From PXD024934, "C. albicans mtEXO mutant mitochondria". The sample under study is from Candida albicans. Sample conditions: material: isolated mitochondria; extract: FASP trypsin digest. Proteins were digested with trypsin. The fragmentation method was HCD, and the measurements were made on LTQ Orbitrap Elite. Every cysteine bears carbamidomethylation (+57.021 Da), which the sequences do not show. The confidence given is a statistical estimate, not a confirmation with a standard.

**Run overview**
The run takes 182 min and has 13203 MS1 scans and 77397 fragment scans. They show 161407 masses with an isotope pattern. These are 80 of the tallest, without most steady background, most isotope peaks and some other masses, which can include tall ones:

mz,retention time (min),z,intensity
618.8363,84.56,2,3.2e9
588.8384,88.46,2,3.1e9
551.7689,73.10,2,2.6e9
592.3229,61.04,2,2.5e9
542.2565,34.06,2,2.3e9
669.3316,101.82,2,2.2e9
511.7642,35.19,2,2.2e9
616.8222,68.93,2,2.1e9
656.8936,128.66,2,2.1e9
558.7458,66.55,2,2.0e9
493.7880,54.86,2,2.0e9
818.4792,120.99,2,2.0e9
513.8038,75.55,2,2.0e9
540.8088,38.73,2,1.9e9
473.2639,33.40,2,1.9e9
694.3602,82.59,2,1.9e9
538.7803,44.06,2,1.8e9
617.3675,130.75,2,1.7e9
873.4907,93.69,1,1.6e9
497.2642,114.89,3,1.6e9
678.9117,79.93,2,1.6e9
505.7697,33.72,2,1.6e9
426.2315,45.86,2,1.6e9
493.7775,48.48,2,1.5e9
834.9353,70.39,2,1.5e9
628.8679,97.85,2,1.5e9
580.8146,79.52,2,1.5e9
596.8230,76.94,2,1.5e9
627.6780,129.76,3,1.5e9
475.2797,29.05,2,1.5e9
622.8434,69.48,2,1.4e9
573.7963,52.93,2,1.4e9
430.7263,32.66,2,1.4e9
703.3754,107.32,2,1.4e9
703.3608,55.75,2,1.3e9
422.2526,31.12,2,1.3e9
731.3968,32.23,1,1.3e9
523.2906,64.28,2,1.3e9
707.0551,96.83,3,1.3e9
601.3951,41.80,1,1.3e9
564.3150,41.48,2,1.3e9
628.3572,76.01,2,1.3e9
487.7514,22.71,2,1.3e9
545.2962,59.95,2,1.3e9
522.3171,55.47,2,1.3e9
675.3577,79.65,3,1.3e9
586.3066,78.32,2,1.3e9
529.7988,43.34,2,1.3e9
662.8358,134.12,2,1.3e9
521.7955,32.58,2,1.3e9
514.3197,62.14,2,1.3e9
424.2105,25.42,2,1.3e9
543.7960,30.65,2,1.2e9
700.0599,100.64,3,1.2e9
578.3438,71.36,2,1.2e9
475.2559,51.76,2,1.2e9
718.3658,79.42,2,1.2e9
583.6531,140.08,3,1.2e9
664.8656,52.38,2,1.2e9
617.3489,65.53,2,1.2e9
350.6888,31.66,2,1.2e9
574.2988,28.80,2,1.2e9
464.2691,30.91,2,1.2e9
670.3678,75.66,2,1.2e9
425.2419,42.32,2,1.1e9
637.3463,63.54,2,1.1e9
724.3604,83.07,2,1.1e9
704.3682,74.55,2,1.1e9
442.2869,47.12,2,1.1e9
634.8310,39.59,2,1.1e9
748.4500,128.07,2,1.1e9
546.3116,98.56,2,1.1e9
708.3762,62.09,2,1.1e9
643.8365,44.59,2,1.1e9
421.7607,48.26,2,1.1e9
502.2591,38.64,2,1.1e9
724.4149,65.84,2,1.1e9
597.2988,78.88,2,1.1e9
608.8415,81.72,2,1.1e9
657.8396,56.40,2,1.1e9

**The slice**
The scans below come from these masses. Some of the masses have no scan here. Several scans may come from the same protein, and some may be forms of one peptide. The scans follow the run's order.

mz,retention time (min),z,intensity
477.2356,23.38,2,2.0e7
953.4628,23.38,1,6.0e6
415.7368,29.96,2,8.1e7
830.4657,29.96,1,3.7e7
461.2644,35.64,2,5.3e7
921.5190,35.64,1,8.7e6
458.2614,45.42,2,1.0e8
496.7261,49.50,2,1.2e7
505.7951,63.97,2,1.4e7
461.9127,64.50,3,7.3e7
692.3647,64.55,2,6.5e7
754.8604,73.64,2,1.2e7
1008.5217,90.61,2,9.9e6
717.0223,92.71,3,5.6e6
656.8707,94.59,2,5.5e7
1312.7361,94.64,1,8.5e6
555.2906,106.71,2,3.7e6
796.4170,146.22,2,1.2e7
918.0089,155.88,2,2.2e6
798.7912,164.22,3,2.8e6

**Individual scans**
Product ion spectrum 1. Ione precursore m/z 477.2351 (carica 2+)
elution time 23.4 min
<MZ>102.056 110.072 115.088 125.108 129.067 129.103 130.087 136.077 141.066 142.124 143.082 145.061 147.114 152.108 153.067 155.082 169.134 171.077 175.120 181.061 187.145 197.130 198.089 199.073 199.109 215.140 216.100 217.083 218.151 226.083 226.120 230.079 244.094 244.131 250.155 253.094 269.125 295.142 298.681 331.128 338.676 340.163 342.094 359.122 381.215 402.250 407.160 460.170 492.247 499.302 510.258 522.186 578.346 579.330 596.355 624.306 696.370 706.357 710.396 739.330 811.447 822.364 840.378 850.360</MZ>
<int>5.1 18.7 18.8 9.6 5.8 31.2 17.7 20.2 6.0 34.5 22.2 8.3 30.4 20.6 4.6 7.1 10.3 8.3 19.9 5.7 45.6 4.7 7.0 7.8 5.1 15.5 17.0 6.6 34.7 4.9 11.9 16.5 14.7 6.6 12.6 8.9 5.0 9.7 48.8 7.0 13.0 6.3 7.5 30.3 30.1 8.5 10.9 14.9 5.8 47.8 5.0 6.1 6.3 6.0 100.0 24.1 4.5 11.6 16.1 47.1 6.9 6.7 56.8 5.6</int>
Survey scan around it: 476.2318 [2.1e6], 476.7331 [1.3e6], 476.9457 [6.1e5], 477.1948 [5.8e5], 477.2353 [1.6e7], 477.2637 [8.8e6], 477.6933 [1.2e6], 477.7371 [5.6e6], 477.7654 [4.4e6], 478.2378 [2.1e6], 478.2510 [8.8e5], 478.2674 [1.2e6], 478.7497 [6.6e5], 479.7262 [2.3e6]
Sequence: LTDNEYAK, confident
From: ferroxidase (YFH1, Q59PA3)
What each peak is:
102.056,immonium E
129.103,y1-H2O
130.087,y1-NH3
136.077,immonium Y
147.114,y1
187.145,a2
197.130,b2-H2O
215.140,b2
218.151,y2
331.128,internal TDN
359.122,internal DNE
381.215,y3
407.160,internal NEY
460.170,internal TDNE
492.247,y4-H2O
510.258,y4
522.186,internal DNEY
624.306,y5
739.330,y6
822.364,y7-H2O
840.378,y7
Further peaks fit a co-eluting peptide: AATNPPGVAR (2+, m/z 477.26): b2 143.082, y1 175.120, b3 244.131, y4 402.250, y5 499.302, y6 596.355, y7 710.396, y8 811.447

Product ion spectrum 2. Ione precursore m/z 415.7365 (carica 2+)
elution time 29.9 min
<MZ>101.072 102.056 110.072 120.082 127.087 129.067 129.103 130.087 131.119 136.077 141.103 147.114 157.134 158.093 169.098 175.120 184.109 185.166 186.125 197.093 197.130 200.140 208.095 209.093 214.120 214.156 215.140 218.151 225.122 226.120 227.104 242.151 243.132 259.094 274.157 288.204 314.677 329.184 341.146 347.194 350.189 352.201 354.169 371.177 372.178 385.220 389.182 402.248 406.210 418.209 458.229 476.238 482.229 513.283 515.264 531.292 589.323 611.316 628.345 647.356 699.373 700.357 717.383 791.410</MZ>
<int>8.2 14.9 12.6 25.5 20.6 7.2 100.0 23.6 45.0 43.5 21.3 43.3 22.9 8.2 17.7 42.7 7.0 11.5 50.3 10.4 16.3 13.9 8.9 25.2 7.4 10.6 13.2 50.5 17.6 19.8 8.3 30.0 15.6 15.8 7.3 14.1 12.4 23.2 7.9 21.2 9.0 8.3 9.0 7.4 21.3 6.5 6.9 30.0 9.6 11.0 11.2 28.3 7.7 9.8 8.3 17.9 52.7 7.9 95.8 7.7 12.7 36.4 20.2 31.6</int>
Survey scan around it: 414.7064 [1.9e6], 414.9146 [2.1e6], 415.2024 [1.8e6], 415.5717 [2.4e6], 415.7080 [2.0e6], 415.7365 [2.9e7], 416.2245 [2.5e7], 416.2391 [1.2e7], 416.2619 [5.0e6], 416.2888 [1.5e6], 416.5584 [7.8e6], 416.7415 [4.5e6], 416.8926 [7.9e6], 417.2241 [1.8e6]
Sequence: IQIEEAK, confident
From: Dolichol-phosphate mannosyltransferase subunit 3 (DPM3, A0A1D8PLF1)
What each peak is:
101.072,immonium Q
102.056,immonium E
129.103,y1-H2O
130.087,y1-NH3
147.114,y1
200.140,y2-H2O
214.156,a2
218.151,y2
225.122,b2-NH3
242.151,b2
329.184,y3-H2O
347.194,y3
350.189,y6-H2O²⁺
354.169,internal IEE-H2O
372.178,internal IEE
458.229,y4-H2O
476.238,y4
589.323,y5
699.373,y6-H2O
700.357,y6-NH3
717.383,y6

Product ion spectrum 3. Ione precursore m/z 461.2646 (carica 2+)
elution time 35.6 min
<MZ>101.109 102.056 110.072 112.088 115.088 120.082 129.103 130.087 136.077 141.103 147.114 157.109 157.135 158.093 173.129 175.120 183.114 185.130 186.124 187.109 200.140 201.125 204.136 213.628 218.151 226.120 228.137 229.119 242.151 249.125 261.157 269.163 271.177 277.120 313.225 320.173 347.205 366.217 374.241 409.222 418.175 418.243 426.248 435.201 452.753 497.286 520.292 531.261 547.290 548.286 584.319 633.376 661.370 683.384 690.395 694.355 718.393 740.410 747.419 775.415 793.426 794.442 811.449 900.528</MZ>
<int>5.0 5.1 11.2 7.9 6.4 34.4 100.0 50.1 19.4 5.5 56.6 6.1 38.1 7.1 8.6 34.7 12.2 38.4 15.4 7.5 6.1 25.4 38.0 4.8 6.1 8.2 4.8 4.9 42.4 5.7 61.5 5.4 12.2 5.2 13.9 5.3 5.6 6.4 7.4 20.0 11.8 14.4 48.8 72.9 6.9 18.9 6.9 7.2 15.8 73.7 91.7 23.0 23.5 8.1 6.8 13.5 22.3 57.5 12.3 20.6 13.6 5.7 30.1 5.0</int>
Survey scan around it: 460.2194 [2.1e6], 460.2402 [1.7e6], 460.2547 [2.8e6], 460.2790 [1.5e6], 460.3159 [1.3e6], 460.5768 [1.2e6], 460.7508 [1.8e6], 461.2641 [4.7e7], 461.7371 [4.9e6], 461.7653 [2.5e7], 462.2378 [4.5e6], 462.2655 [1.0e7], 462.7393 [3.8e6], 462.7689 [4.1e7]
Sequence: RYDLIGGK, confident
From: ferroxidase (YFH1, Q59PA3)
What each peak is:
101.109,immonium K
112.088,immonium R-NH3
129.103,y1-H2O
130.087,y1-NH3
136.077,immonium Y
147.114,y1
186.124,y2-H2O
187.109,y2-NH3
204.136,y2
228.137,internal IGG
261.157,y3
320.173,b2
374.241,y4
418.175,b3-NH3
435.201,b3
452.753,precursor-NH3²⁺
520.292,a4
531.261,b4-NH3
548.286,b4
633.376,a5
661.370,b5
690.395,a6
718.393,b6
747.419,a7
775.415,b7
Further peaks fit a co-eluting peptide: EVFEAATR (2+, m/z 461.74): y1 175.120, b2 229.119, y3 347.205, y4 418.243, y5 547.290, y6 694.355, y7 793.426

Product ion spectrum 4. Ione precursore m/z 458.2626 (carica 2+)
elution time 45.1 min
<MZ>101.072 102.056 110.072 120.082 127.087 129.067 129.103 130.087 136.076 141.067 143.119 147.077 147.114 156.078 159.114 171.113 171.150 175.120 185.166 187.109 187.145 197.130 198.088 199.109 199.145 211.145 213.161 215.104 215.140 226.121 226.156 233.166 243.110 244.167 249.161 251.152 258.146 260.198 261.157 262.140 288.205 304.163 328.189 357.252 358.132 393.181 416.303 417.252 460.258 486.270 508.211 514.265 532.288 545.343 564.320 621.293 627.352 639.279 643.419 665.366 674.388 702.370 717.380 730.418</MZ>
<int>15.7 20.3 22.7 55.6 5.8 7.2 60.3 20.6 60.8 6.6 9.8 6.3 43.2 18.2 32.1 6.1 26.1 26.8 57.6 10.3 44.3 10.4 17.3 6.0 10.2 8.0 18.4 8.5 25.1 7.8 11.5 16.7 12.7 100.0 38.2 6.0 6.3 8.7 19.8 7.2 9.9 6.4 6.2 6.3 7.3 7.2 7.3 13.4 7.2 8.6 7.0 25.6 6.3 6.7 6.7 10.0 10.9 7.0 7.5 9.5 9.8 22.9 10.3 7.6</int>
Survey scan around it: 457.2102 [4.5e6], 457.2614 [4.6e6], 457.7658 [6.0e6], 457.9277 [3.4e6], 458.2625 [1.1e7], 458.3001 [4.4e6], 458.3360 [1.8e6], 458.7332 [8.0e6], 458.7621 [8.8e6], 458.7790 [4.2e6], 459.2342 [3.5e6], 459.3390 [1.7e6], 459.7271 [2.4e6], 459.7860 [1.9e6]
Sequence: VVDVLENK, fairly confident
From: Sulfhydryl oxidase (CAALFM_C701720WA, Q5AGY6)
What each peak is:
102.056,immonium E
129.103,y1-H2O
130.087,y1-NH3
147.114,y1
171.150,a2
199.145,b2
261.157,y2
717.380,y6

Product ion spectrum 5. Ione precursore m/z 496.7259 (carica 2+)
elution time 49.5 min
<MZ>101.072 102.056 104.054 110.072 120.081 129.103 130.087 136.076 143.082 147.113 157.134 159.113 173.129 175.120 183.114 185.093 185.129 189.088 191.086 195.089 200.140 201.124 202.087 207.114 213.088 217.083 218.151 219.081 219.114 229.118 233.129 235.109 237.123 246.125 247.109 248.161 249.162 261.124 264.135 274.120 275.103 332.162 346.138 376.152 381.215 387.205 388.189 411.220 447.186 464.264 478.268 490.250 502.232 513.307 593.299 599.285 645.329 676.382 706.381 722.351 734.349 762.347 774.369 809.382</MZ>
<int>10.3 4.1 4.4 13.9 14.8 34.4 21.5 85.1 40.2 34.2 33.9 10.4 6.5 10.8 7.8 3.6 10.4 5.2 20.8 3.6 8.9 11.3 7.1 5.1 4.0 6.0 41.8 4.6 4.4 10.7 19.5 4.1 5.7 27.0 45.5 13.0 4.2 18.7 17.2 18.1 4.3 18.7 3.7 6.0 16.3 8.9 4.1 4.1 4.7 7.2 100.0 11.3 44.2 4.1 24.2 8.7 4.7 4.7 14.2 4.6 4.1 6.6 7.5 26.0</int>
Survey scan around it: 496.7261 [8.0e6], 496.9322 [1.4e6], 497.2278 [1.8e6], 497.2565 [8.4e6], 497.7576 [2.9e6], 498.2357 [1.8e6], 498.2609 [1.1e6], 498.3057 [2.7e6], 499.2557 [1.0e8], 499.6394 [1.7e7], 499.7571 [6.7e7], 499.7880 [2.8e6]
Sequence: SMESFYTK, confident
From: 1-phosphatidylinositol 4-kinase (STT4, A0A1D8PTE0)
What each peak is:
102.056,immonium E
104.054,immonium M
120.081,immonium F
129.103,y1-H2O
130.087,y1-NH3
136.076,immonium Y
147.113,y1
191.086,a2
219.081,b2
248.161,y2
645.329,y5
774.369,y6

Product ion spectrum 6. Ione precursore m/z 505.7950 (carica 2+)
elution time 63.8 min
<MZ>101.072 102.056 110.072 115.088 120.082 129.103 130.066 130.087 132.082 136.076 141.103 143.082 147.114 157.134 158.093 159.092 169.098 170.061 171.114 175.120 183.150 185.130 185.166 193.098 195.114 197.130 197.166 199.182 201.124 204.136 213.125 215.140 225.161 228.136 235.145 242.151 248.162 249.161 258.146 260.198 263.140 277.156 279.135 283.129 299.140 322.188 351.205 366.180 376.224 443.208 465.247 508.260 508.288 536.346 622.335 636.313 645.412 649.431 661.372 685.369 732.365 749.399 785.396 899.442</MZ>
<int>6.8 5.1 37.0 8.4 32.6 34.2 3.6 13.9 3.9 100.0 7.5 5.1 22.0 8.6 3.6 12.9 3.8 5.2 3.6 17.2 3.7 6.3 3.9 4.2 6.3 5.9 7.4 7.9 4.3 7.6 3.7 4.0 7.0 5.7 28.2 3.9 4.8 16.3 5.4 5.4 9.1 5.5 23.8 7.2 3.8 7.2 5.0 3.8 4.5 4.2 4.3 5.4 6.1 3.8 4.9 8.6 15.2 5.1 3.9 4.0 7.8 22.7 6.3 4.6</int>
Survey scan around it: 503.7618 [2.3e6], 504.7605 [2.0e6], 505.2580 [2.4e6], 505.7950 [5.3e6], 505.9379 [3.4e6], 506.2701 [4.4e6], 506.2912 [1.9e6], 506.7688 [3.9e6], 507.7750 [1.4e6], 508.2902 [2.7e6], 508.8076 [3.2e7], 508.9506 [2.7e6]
Sequence: no confident match

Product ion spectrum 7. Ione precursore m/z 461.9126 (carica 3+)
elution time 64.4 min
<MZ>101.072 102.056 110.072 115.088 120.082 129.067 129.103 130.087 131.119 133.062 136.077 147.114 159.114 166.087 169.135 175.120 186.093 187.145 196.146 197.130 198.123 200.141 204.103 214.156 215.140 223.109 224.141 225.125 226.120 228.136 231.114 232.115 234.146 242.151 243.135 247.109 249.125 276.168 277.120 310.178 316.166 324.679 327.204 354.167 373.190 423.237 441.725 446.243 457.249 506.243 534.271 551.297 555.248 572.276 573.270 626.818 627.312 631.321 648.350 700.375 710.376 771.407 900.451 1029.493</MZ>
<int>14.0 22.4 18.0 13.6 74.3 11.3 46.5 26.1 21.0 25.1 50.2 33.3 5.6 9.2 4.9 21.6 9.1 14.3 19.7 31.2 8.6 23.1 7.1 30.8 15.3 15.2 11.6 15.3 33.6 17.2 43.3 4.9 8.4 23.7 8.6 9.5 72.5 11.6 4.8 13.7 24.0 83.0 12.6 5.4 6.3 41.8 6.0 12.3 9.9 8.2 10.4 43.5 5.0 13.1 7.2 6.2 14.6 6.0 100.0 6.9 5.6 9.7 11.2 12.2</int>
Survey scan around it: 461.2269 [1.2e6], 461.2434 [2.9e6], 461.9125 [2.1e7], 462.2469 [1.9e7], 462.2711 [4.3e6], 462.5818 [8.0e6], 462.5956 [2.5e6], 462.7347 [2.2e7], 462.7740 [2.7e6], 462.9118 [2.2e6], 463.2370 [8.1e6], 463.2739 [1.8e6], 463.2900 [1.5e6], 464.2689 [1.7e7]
Compared with scan 2, the neutral mass is about 553.26 Da heavier. Shared peaks include scan 2's b2 and y1. Moved by the same mass: that scan's y2 to 771.407 (y6 here), y3 to 900.451 (y7 here), y4 to 1029.493 (y8 here).
Sequence: IQIEEAKDFYK, confident
From: Dolichol-phosphate mannosyltransferase subunit 3 (DPM3, A0A1D8PLF1)
What each peak is:
101.072,immonium Q
102.056,immonium E
120.082,immonium F
129.103,y1-H2O
130.087,y1-NH3
136.077,immonium Y
147.114,y1
214.156,a2
224.141,b2-H2O
225.125,b2-NH3
242.151,b2
310.178,y2
441.725,y7-H2O²⁺
457.249,y3
506.243,y8-H2O²⁺
555.248,y4-NH3
572.276,y4
626.818,y10-H2O²⁺
627.312,y10-NH3²⁺
700.375,y5
771.407,y6
900.451,y7
1029.493,y8

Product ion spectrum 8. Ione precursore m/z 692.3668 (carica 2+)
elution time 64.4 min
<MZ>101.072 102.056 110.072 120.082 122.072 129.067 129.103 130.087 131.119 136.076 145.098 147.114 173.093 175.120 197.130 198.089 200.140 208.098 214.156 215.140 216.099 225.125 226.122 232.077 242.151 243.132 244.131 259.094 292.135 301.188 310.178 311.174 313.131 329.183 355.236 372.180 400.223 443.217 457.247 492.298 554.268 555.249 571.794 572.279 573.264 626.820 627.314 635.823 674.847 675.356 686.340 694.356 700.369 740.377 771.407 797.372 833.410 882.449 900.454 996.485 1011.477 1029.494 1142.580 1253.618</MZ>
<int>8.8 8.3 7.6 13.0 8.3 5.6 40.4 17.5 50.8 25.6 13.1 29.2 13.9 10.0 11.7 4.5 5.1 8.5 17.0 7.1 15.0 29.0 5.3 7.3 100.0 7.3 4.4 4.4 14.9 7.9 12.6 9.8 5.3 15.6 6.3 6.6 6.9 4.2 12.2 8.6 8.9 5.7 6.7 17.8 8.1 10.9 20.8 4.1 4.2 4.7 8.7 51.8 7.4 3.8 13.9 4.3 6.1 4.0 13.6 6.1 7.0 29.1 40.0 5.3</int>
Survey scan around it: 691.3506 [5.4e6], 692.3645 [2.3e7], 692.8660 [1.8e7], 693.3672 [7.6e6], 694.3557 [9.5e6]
Same neutral mass as scan 7, at another charge and at about the same time. The peaks in common include scan 7's y1, y2, y3, y4, y5, y6, y7 and y8.
Sequence: IQIEEAKDFYK, confident
From: Dolichol-phosphate mannosyltransferase subunit 3 (DPM3, A0A1D8PLF1)
What each peak is:
101.072,immonium Q
102.056,immonium E
120.082,immonium F
129.103,y1-H2O
130.087,y1-NH3
136.076,immonium Y
147.114,y1
200.140,internal AK
214.156,a2
225.125,b2-NH3
242.151,b2
244.131,internal KD
259.094,internal EE
310.178,y2
311.174,internal EAK-H2O
329.183,internal EAK
355.236,b3
372.180,internal IEE
443.217,internal IEEA
457.247,y3
554.268,y4-H2O
555.249,y4-NH3
571.794,y9²⁺
572.279,y4
626.820,y10-H2O²⁺
627.314,y10-NH3²⁺
635.823,y10²⁺
700.369,y5
771.407,y6
900.454,y7
1011.477,y8-H2O
1029.494,y8
1142.580,y9
1253.618,y10-NH3

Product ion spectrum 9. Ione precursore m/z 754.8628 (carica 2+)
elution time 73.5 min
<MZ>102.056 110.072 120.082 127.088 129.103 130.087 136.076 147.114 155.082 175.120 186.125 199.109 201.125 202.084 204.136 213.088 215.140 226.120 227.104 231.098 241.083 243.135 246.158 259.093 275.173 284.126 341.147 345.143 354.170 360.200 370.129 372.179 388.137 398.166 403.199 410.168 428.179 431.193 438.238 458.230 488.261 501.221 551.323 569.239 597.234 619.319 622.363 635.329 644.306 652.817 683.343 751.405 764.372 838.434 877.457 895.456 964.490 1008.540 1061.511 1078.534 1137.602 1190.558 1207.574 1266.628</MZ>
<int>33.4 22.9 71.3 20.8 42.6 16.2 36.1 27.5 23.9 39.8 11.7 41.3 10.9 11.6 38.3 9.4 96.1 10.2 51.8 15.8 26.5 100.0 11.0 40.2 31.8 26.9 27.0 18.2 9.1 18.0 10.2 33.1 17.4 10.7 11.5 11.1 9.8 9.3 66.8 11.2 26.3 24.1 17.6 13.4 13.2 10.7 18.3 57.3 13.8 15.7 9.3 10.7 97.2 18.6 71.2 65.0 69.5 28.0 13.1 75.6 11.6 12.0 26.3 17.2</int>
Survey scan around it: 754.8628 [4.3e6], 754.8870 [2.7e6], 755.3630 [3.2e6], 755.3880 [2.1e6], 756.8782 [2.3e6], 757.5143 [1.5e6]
Sequence: FGPENSIEFQNAR, confident
From: 1-phosphatidylinositol 4-kinase (STT4, A0A1D8PTE0)
What each peak is:
102.056,immonium E
120.082,immonium F
175.120,y1
246.158,y2
284.126,internal GPE
341.147,internal PEN
360.200,y3
398.166,internal GPEN
403.199,a4
428.179,internal PENS
431.193,b4
488.261,y4
635.329,y5
644.306,y11-NH3²⁺
652.817,y11²⁺
764.372,y6
877.457,y7
964.490,y8
1061.511,y9-NH3
1078.534,y9
1190.558,y10-NH3
1207.574,y10
Further peaks fit a co-eluting peptide: IEEELGSEAIYAGK (2+, m/z 754.88): y1 147.114, y2 204.136, b2 243.135, y3 275.173, b3 372.179, y4 438.238, b4 501.221, y5 551.323, y6 622.363, y7 751.405, y8 838.434, y9 895.456, y10 1008.540, y12 1266.628

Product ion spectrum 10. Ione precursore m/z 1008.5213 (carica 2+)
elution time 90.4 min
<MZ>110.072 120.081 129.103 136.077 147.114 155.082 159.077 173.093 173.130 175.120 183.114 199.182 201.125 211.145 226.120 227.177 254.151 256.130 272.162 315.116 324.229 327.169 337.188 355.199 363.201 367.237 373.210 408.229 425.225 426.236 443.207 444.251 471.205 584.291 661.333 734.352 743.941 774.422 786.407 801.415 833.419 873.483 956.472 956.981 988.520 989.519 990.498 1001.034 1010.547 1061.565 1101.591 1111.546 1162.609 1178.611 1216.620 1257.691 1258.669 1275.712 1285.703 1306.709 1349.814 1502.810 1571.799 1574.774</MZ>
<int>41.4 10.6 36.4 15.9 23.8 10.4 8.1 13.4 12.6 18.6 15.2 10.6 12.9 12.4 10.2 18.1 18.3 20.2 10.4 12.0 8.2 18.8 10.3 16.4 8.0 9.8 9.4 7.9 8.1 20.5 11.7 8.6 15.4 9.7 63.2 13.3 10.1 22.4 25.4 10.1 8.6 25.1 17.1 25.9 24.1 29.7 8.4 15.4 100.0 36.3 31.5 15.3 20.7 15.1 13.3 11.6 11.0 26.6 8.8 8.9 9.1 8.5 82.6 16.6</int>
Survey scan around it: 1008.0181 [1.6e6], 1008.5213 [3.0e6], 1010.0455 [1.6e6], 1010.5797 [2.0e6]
Sequence: VTATAPGCGVIDVLPNSTSR with an M+1 precursor, confident
From: 1-phosphatidylinositol 4-kinase (STT4, A0A1D8PTE0)
What each peak is:
173.130,a2
175.120,y1
183.114,b2-H2O
201.125,b2
226.120,internal APG
254.151,b3-H2O
272.162,b3
315.116,internal PGC
327.169,internal TAPG
355.199,b4-H2O
363.201,y3
373.210,b4
426.236,b5-H2O
444.251,b5
471.205,internal PGCGV
584.291,internal PGCGVI
661.333,y6
774.422,y7
786.407,y15²⁺
873.483,y8
988.520,y9
989.519,y9 M+1
1101.591,y10
1257.691,y12
1571.799,y15

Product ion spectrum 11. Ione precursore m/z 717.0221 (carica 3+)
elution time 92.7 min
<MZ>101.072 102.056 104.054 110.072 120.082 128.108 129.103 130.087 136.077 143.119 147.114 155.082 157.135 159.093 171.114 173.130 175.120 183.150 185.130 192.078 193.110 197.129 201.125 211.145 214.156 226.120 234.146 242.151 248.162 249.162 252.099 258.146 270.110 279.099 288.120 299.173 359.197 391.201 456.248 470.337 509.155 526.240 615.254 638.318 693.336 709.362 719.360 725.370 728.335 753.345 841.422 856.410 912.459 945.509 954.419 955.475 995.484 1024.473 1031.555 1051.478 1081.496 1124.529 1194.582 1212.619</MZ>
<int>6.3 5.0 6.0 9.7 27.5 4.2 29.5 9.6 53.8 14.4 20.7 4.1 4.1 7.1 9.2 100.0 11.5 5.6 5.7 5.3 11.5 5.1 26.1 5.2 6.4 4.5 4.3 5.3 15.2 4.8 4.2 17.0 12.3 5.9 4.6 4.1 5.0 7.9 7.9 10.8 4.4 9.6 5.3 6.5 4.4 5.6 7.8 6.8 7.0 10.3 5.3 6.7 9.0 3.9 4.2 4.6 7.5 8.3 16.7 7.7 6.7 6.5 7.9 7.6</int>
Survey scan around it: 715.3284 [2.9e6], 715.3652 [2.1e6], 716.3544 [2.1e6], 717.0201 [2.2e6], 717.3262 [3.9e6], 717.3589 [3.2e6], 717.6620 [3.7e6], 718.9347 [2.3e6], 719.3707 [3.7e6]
Sequence: LTHEMIMVLGGNDQTQSFK, fairly confident
From: 1-phosphatidylinositol 4-kinase (STT4, A0A1D8PTE0)
What each peak is:
101.072,immonium Q
102.056,immonium E
104.054,immonium M
110.072,immonium H
120.082,immonium F
129.103,y1-H2O
130.087,y1-NH3
147.114,y1
197.129,b2-H2O
638.318,y12-H2O²⁺
725.370,b6
856.410,b7
955.475,b8
1024.473,y9
1081.496,y10
1194.582,y11

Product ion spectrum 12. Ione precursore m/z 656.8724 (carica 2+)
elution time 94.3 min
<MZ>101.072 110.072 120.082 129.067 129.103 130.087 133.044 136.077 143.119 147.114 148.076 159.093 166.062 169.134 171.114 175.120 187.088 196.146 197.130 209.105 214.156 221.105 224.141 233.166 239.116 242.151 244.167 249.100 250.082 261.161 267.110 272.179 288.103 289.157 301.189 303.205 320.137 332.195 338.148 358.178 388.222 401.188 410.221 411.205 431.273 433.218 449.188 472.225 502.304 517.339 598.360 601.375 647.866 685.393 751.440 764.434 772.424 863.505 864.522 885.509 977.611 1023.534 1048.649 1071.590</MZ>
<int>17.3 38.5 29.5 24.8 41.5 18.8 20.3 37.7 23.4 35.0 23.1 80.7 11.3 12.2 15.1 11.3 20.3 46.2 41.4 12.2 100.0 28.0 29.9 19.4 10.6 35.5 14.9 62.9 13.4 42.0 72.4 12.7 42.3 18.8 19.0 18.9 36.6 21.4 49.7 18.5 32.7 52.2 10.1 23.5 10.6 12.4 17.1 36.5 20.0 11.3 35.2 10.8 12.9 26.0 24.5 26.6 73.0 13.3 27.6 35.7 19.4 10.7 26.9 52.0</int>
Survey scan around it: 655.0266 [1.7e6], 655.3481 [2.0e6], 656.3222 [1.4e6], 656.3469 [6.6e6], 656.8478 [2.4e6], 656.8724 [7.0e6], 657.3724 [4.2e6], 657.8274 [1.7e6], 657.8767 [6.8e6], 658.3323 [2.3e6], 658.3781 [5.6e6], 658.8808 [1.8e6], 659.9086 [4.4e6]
Sequence: QIWLSSPISGPK, confident
From: ferroxidase (YFH1, Q59PA3)
What each peak is:
101.072,a1
129.103,y1-H2O
130.087,y1-NH3
147.114,y1
159.093,immonium W
214.156,a2
224.141,b2-H2O
242.151,b2
244.167,y2
301.189,y3
388.222,y4
410.221,b3-H2O
411.205,b3-NH3
598.360,y6
647.866,precursor-H2O²⁺
685.393,y7
772.424,y8
885.509,y9
1071.590,y10

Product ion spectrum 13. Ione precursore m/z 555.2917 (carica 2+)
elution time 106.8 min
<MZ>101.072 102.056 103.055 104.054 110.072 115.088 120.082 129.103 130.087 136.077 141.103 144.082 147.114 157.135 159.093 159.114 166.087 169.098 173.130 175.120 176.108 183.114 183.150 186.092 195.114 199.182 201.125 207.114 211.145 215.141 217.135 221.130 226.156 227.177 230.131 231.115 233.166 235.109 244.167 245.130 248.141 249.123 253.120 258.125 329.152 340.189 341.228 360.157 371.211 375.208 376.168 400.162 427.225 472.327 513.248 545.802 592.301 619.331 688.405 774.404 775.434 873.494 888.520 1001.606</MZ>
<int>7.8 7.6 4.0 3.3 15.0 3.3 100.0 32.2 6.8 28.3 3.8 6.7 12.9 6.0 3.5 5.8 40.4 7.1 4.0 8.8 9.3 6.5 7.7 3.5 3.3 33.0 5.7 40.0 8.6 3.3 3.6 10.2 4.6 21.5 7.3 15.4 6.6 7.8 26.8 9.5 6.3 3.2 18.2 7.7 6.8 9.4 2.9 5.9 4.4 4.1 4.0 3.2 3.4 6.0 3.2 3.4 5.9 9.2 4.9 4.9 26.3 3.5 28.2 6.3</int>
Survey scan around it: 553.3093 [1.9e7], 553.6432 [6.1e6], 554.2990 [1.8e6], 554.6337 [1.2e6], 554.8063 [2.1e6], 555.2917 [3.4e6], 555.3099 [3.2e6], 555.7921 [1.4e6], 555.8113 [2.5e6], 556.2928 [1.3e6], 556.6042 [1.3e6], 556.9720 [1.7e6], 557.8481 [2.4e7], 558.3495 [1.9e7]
Sequence: FTEIPFMPK, confident
From: Sulfhydryl oxidase (CAALFM_C701720WA, Q5AGY6)
What each peak is:
102.056,immonium E
104.054,immonium M
120.082,immonium F
129.103,y1-H2O
130.087,y1-NH3
147.114,y1
221.130,a2
226.156,y2-H2O
231.115,b2-H2O
244.167,y2
249.123,b2
340.189,internal EIP
360.157,b3-H2O
375.208,y3
376.168,internal PFM
619.331,y5

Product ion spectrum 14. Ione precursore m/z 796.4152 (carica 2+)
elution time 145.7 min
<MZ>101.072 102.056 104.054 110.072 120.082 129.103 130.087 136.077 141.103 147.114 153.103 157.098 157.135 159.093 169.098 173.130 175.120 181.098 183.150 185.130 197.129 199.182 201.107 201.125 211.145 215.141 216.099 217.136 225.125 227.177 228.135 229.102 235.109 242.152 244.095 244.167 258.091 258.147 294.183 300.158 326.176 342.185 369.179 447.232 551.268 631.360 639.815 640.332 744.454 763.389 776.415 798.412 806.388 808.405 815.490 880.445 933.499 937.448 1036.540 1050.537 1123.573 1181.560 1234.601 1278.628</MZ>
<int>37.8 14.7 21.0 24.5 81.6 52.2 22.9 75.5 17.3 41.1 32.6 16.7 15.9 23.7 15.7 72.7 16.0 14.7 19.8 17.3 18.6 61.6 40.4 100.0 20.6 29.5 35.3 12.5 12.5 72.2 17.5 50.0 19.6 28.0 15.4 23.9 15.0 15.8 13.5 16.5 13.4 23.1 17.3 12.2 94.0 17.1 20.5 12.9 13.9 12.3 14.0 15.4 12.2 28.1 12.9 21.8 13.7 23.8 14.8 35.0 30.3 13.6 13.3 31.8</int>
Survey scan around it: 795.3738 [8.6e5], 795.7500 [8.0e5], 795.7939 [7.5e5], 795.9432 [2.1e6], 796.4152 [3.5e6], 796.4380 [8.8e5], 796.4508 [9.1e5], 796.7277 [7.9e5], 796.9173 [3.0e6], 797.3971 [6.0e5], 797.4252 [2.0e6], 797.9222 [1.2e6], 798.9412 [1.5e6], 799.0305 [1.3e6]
Sequence: SIIPMLESGLPCFK, confident
From: 1-phosphatidylinositol 4-kinase (STT4, A0A1D8PTE0)
What each peak is:
102.056,immonium E
104.054,immonium M
120.082,immonium F
129.103,y1-H2O
130.087,y1-NH3
147.114,y1
173.130,a2
201.125,b2
258.147,internal SGL
294.183,y2
342.185,internal IPM
551.268,y4
639.815,y11²⁺
808.405,y7
937.448,y8
1050.537,y9
1278.628,y11

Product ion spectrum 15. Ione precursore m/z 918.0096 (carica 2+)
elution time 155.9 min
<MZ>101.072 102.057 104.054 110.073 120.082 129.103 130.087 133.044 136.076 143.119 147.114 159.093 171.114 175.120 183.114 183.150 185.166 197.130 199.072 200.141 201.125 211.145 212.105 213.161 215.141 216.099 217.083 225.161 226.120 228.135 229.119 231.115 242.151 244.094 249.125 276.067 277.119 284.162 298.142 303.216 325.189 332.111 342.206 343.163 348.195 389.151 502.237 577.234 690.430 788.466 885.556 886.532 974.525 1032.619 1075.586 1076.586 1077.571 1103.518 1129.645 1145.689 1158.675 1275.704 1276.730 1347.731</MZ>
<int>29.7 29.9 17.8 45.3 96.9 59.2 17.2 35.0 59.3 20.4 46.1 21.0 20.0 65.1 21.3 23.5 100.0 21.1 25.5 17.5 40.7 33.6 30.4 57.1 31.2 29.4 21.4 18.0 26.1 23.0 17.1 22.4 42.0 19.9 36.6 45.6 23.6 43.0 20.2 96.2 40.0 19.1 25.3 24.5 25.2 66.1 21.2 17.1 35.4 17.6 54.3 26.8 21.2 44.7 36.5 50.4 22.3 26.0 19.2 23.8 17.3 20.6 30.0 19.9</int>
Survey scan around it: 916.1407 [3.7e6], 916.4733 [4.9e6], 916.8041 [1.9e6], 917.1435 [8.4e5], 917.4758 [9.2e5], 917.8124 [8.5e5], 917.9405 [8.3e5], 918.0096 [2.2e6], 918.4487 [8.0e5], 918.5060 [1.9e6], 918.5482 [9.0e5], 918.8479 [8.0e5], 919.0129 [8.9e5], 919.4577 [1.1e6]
Sequence: STICDLIFPSTILQVK, fairly confident
From: Autophagy-related protein 18 (ATG18, Q5ABA6)
What each peak is:
101.072,immonium Q
120.082,immonium F
129.103,y1-H2O
130.087,y1-NH3
133.044,immonium C(cam)
147.114,y1
284.162,b3-H2O
577.234,b5
885.556,y8
1032.619,y9
1145.689,y10

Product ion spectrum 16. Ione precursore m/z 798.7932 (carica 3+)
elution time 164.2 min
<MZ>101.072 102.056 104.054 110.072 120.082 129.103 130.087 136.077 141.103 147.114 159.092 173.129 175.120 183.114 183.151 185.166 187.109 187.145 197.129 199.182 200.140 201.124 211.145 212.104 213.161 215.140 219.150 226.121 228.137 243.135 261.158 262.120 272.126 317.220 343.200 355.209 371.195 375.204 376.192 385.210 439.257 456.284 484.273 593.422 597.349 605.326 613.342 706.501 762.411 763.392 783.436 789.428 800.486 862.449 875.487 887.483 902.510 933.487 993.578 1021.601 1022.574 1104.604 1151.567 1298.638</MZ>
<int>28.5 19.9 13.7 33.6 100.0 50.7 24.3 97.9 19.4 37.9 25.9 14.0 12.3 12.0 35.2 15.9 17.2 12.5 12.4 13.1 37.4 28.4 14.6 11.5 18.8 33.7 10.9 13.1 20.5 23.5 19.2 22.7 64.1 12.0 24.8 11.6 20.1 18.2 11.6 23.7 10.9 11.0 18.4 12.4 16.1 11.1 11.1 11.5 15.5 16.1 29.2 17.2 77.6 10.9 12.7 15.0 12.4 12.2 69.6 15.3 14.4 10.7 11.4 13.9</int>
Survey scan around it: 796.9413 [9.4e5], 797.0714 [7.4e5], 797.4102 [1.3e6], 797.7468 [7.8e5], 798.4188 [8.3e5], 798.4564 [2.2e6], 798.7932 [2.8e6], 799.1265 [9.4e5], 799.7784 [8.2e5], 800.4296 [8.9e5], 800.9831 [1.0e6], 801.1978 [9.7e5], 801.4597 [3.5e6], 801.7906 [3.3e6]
Sequence: VGDVIIFNLTSLQPISVIEAHK with an M+1 precursor, fairly confident
From: Autophagy-related protein 18 (ATG18, Q5ABA6)
What each peak is:
101.072,immonium Q
102.056,immonium E
110.072,immonium H
120.082,immonium F
129.103,a2
130.087,y1-NH3
147.114,y1
272.126,b3
343.200,a4
355.209,y3
371.195,b4
375.204,internal IFN
385.210,internal GDVI
456.284,a5
484.273,b5
783.436,y7
993.578,y9
1104.604,y10-NH3

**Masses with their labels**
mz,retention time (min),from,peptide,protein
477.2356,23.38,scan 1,LTDNEYAK,YFH1
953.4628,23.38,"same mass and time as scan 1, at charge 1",LTDNEYAK,YFH1
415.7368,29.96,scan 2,IQIEEAK,DPM3
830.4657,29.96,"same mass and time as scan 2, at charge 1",IQIEEAK,DPM3
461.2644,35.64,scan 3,RYDLIGGK,YFH1
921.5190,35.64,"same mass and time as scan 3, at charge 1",RYDLIGGK,YFH1
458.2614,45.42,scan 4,VVDVLENK,Sulfhydryl oxidase (Q5AGY6)
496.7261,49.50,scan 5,SMESFYTK,STT4
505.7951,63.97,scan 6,unknown,-
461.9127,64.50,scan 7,IQIEEAKDFYK,DPM3
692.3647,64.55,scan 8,IQIEEAKDFYK,DPM3
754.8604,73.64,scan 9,FGPENSIEFQNAR,STT4
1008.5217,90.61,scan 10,VTATAPGCGVIDVLPNSTSR with an M+1 precursor,STT4
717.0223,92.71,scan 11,LTHEMIMVLGGNDQTQSFK,STT4
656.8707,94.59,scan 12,QIWLSSPISGPK,YFH1
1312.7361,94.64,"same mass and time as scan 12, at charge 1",QIWLSSPISGPK,YFH1
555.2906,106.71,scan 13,FTEIPFMPK,Sulfhydryl oxidase (Q5AGY6)
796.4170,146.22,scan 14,SIIPMLESGLPCFK,STT4
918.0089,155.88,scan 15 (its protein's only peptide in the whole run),STICDLIFPSTILQVK,ATG18 (rests on one peptide)
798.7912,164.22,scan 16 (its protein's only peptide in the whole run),VGDVIIFNLTSLQPISVIEAHK with an M+1 precursor,ATG18 (rests on one peptide)

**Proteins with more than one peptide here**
- Scans 1, 3 and 12: 3 peptides of ferroxidase (YFH1, Q59PA3). These scans cover residues 66-73 and 125-144 of its 177 residues.
- Scans 2, 7 and 8: 2 peptides of Dolichol-phosphate mannosyltransferase subunit 3 (DPM3, A0A1D8PLF1). These scans cover residues 75-85 of its 92 residues.
- Scans 4 and 13: 2 peptides of Sulfhydryl oxidase (CAALFM_C701720WA, Q5AGY6). These scans cover residues 95-102 and 105-113 of its 254 residues.
- Scans 5, 9, 10, 11 and 14: 5 peptides of 1-phosphatidylinositol 4-kinase (STT4, A0A1D8PTE0). These scans cover residues 1711-1730, 1749-1761, 1821-1839, 1862-1875 and 1906-1913 of its 1927 residues.
- Scans 15 and 16: 2 peptides of Autophagy-related protein 18 (ATG18, Q5ABA6). These scans cover residues 122-137 and 228-249 of its 558 residues.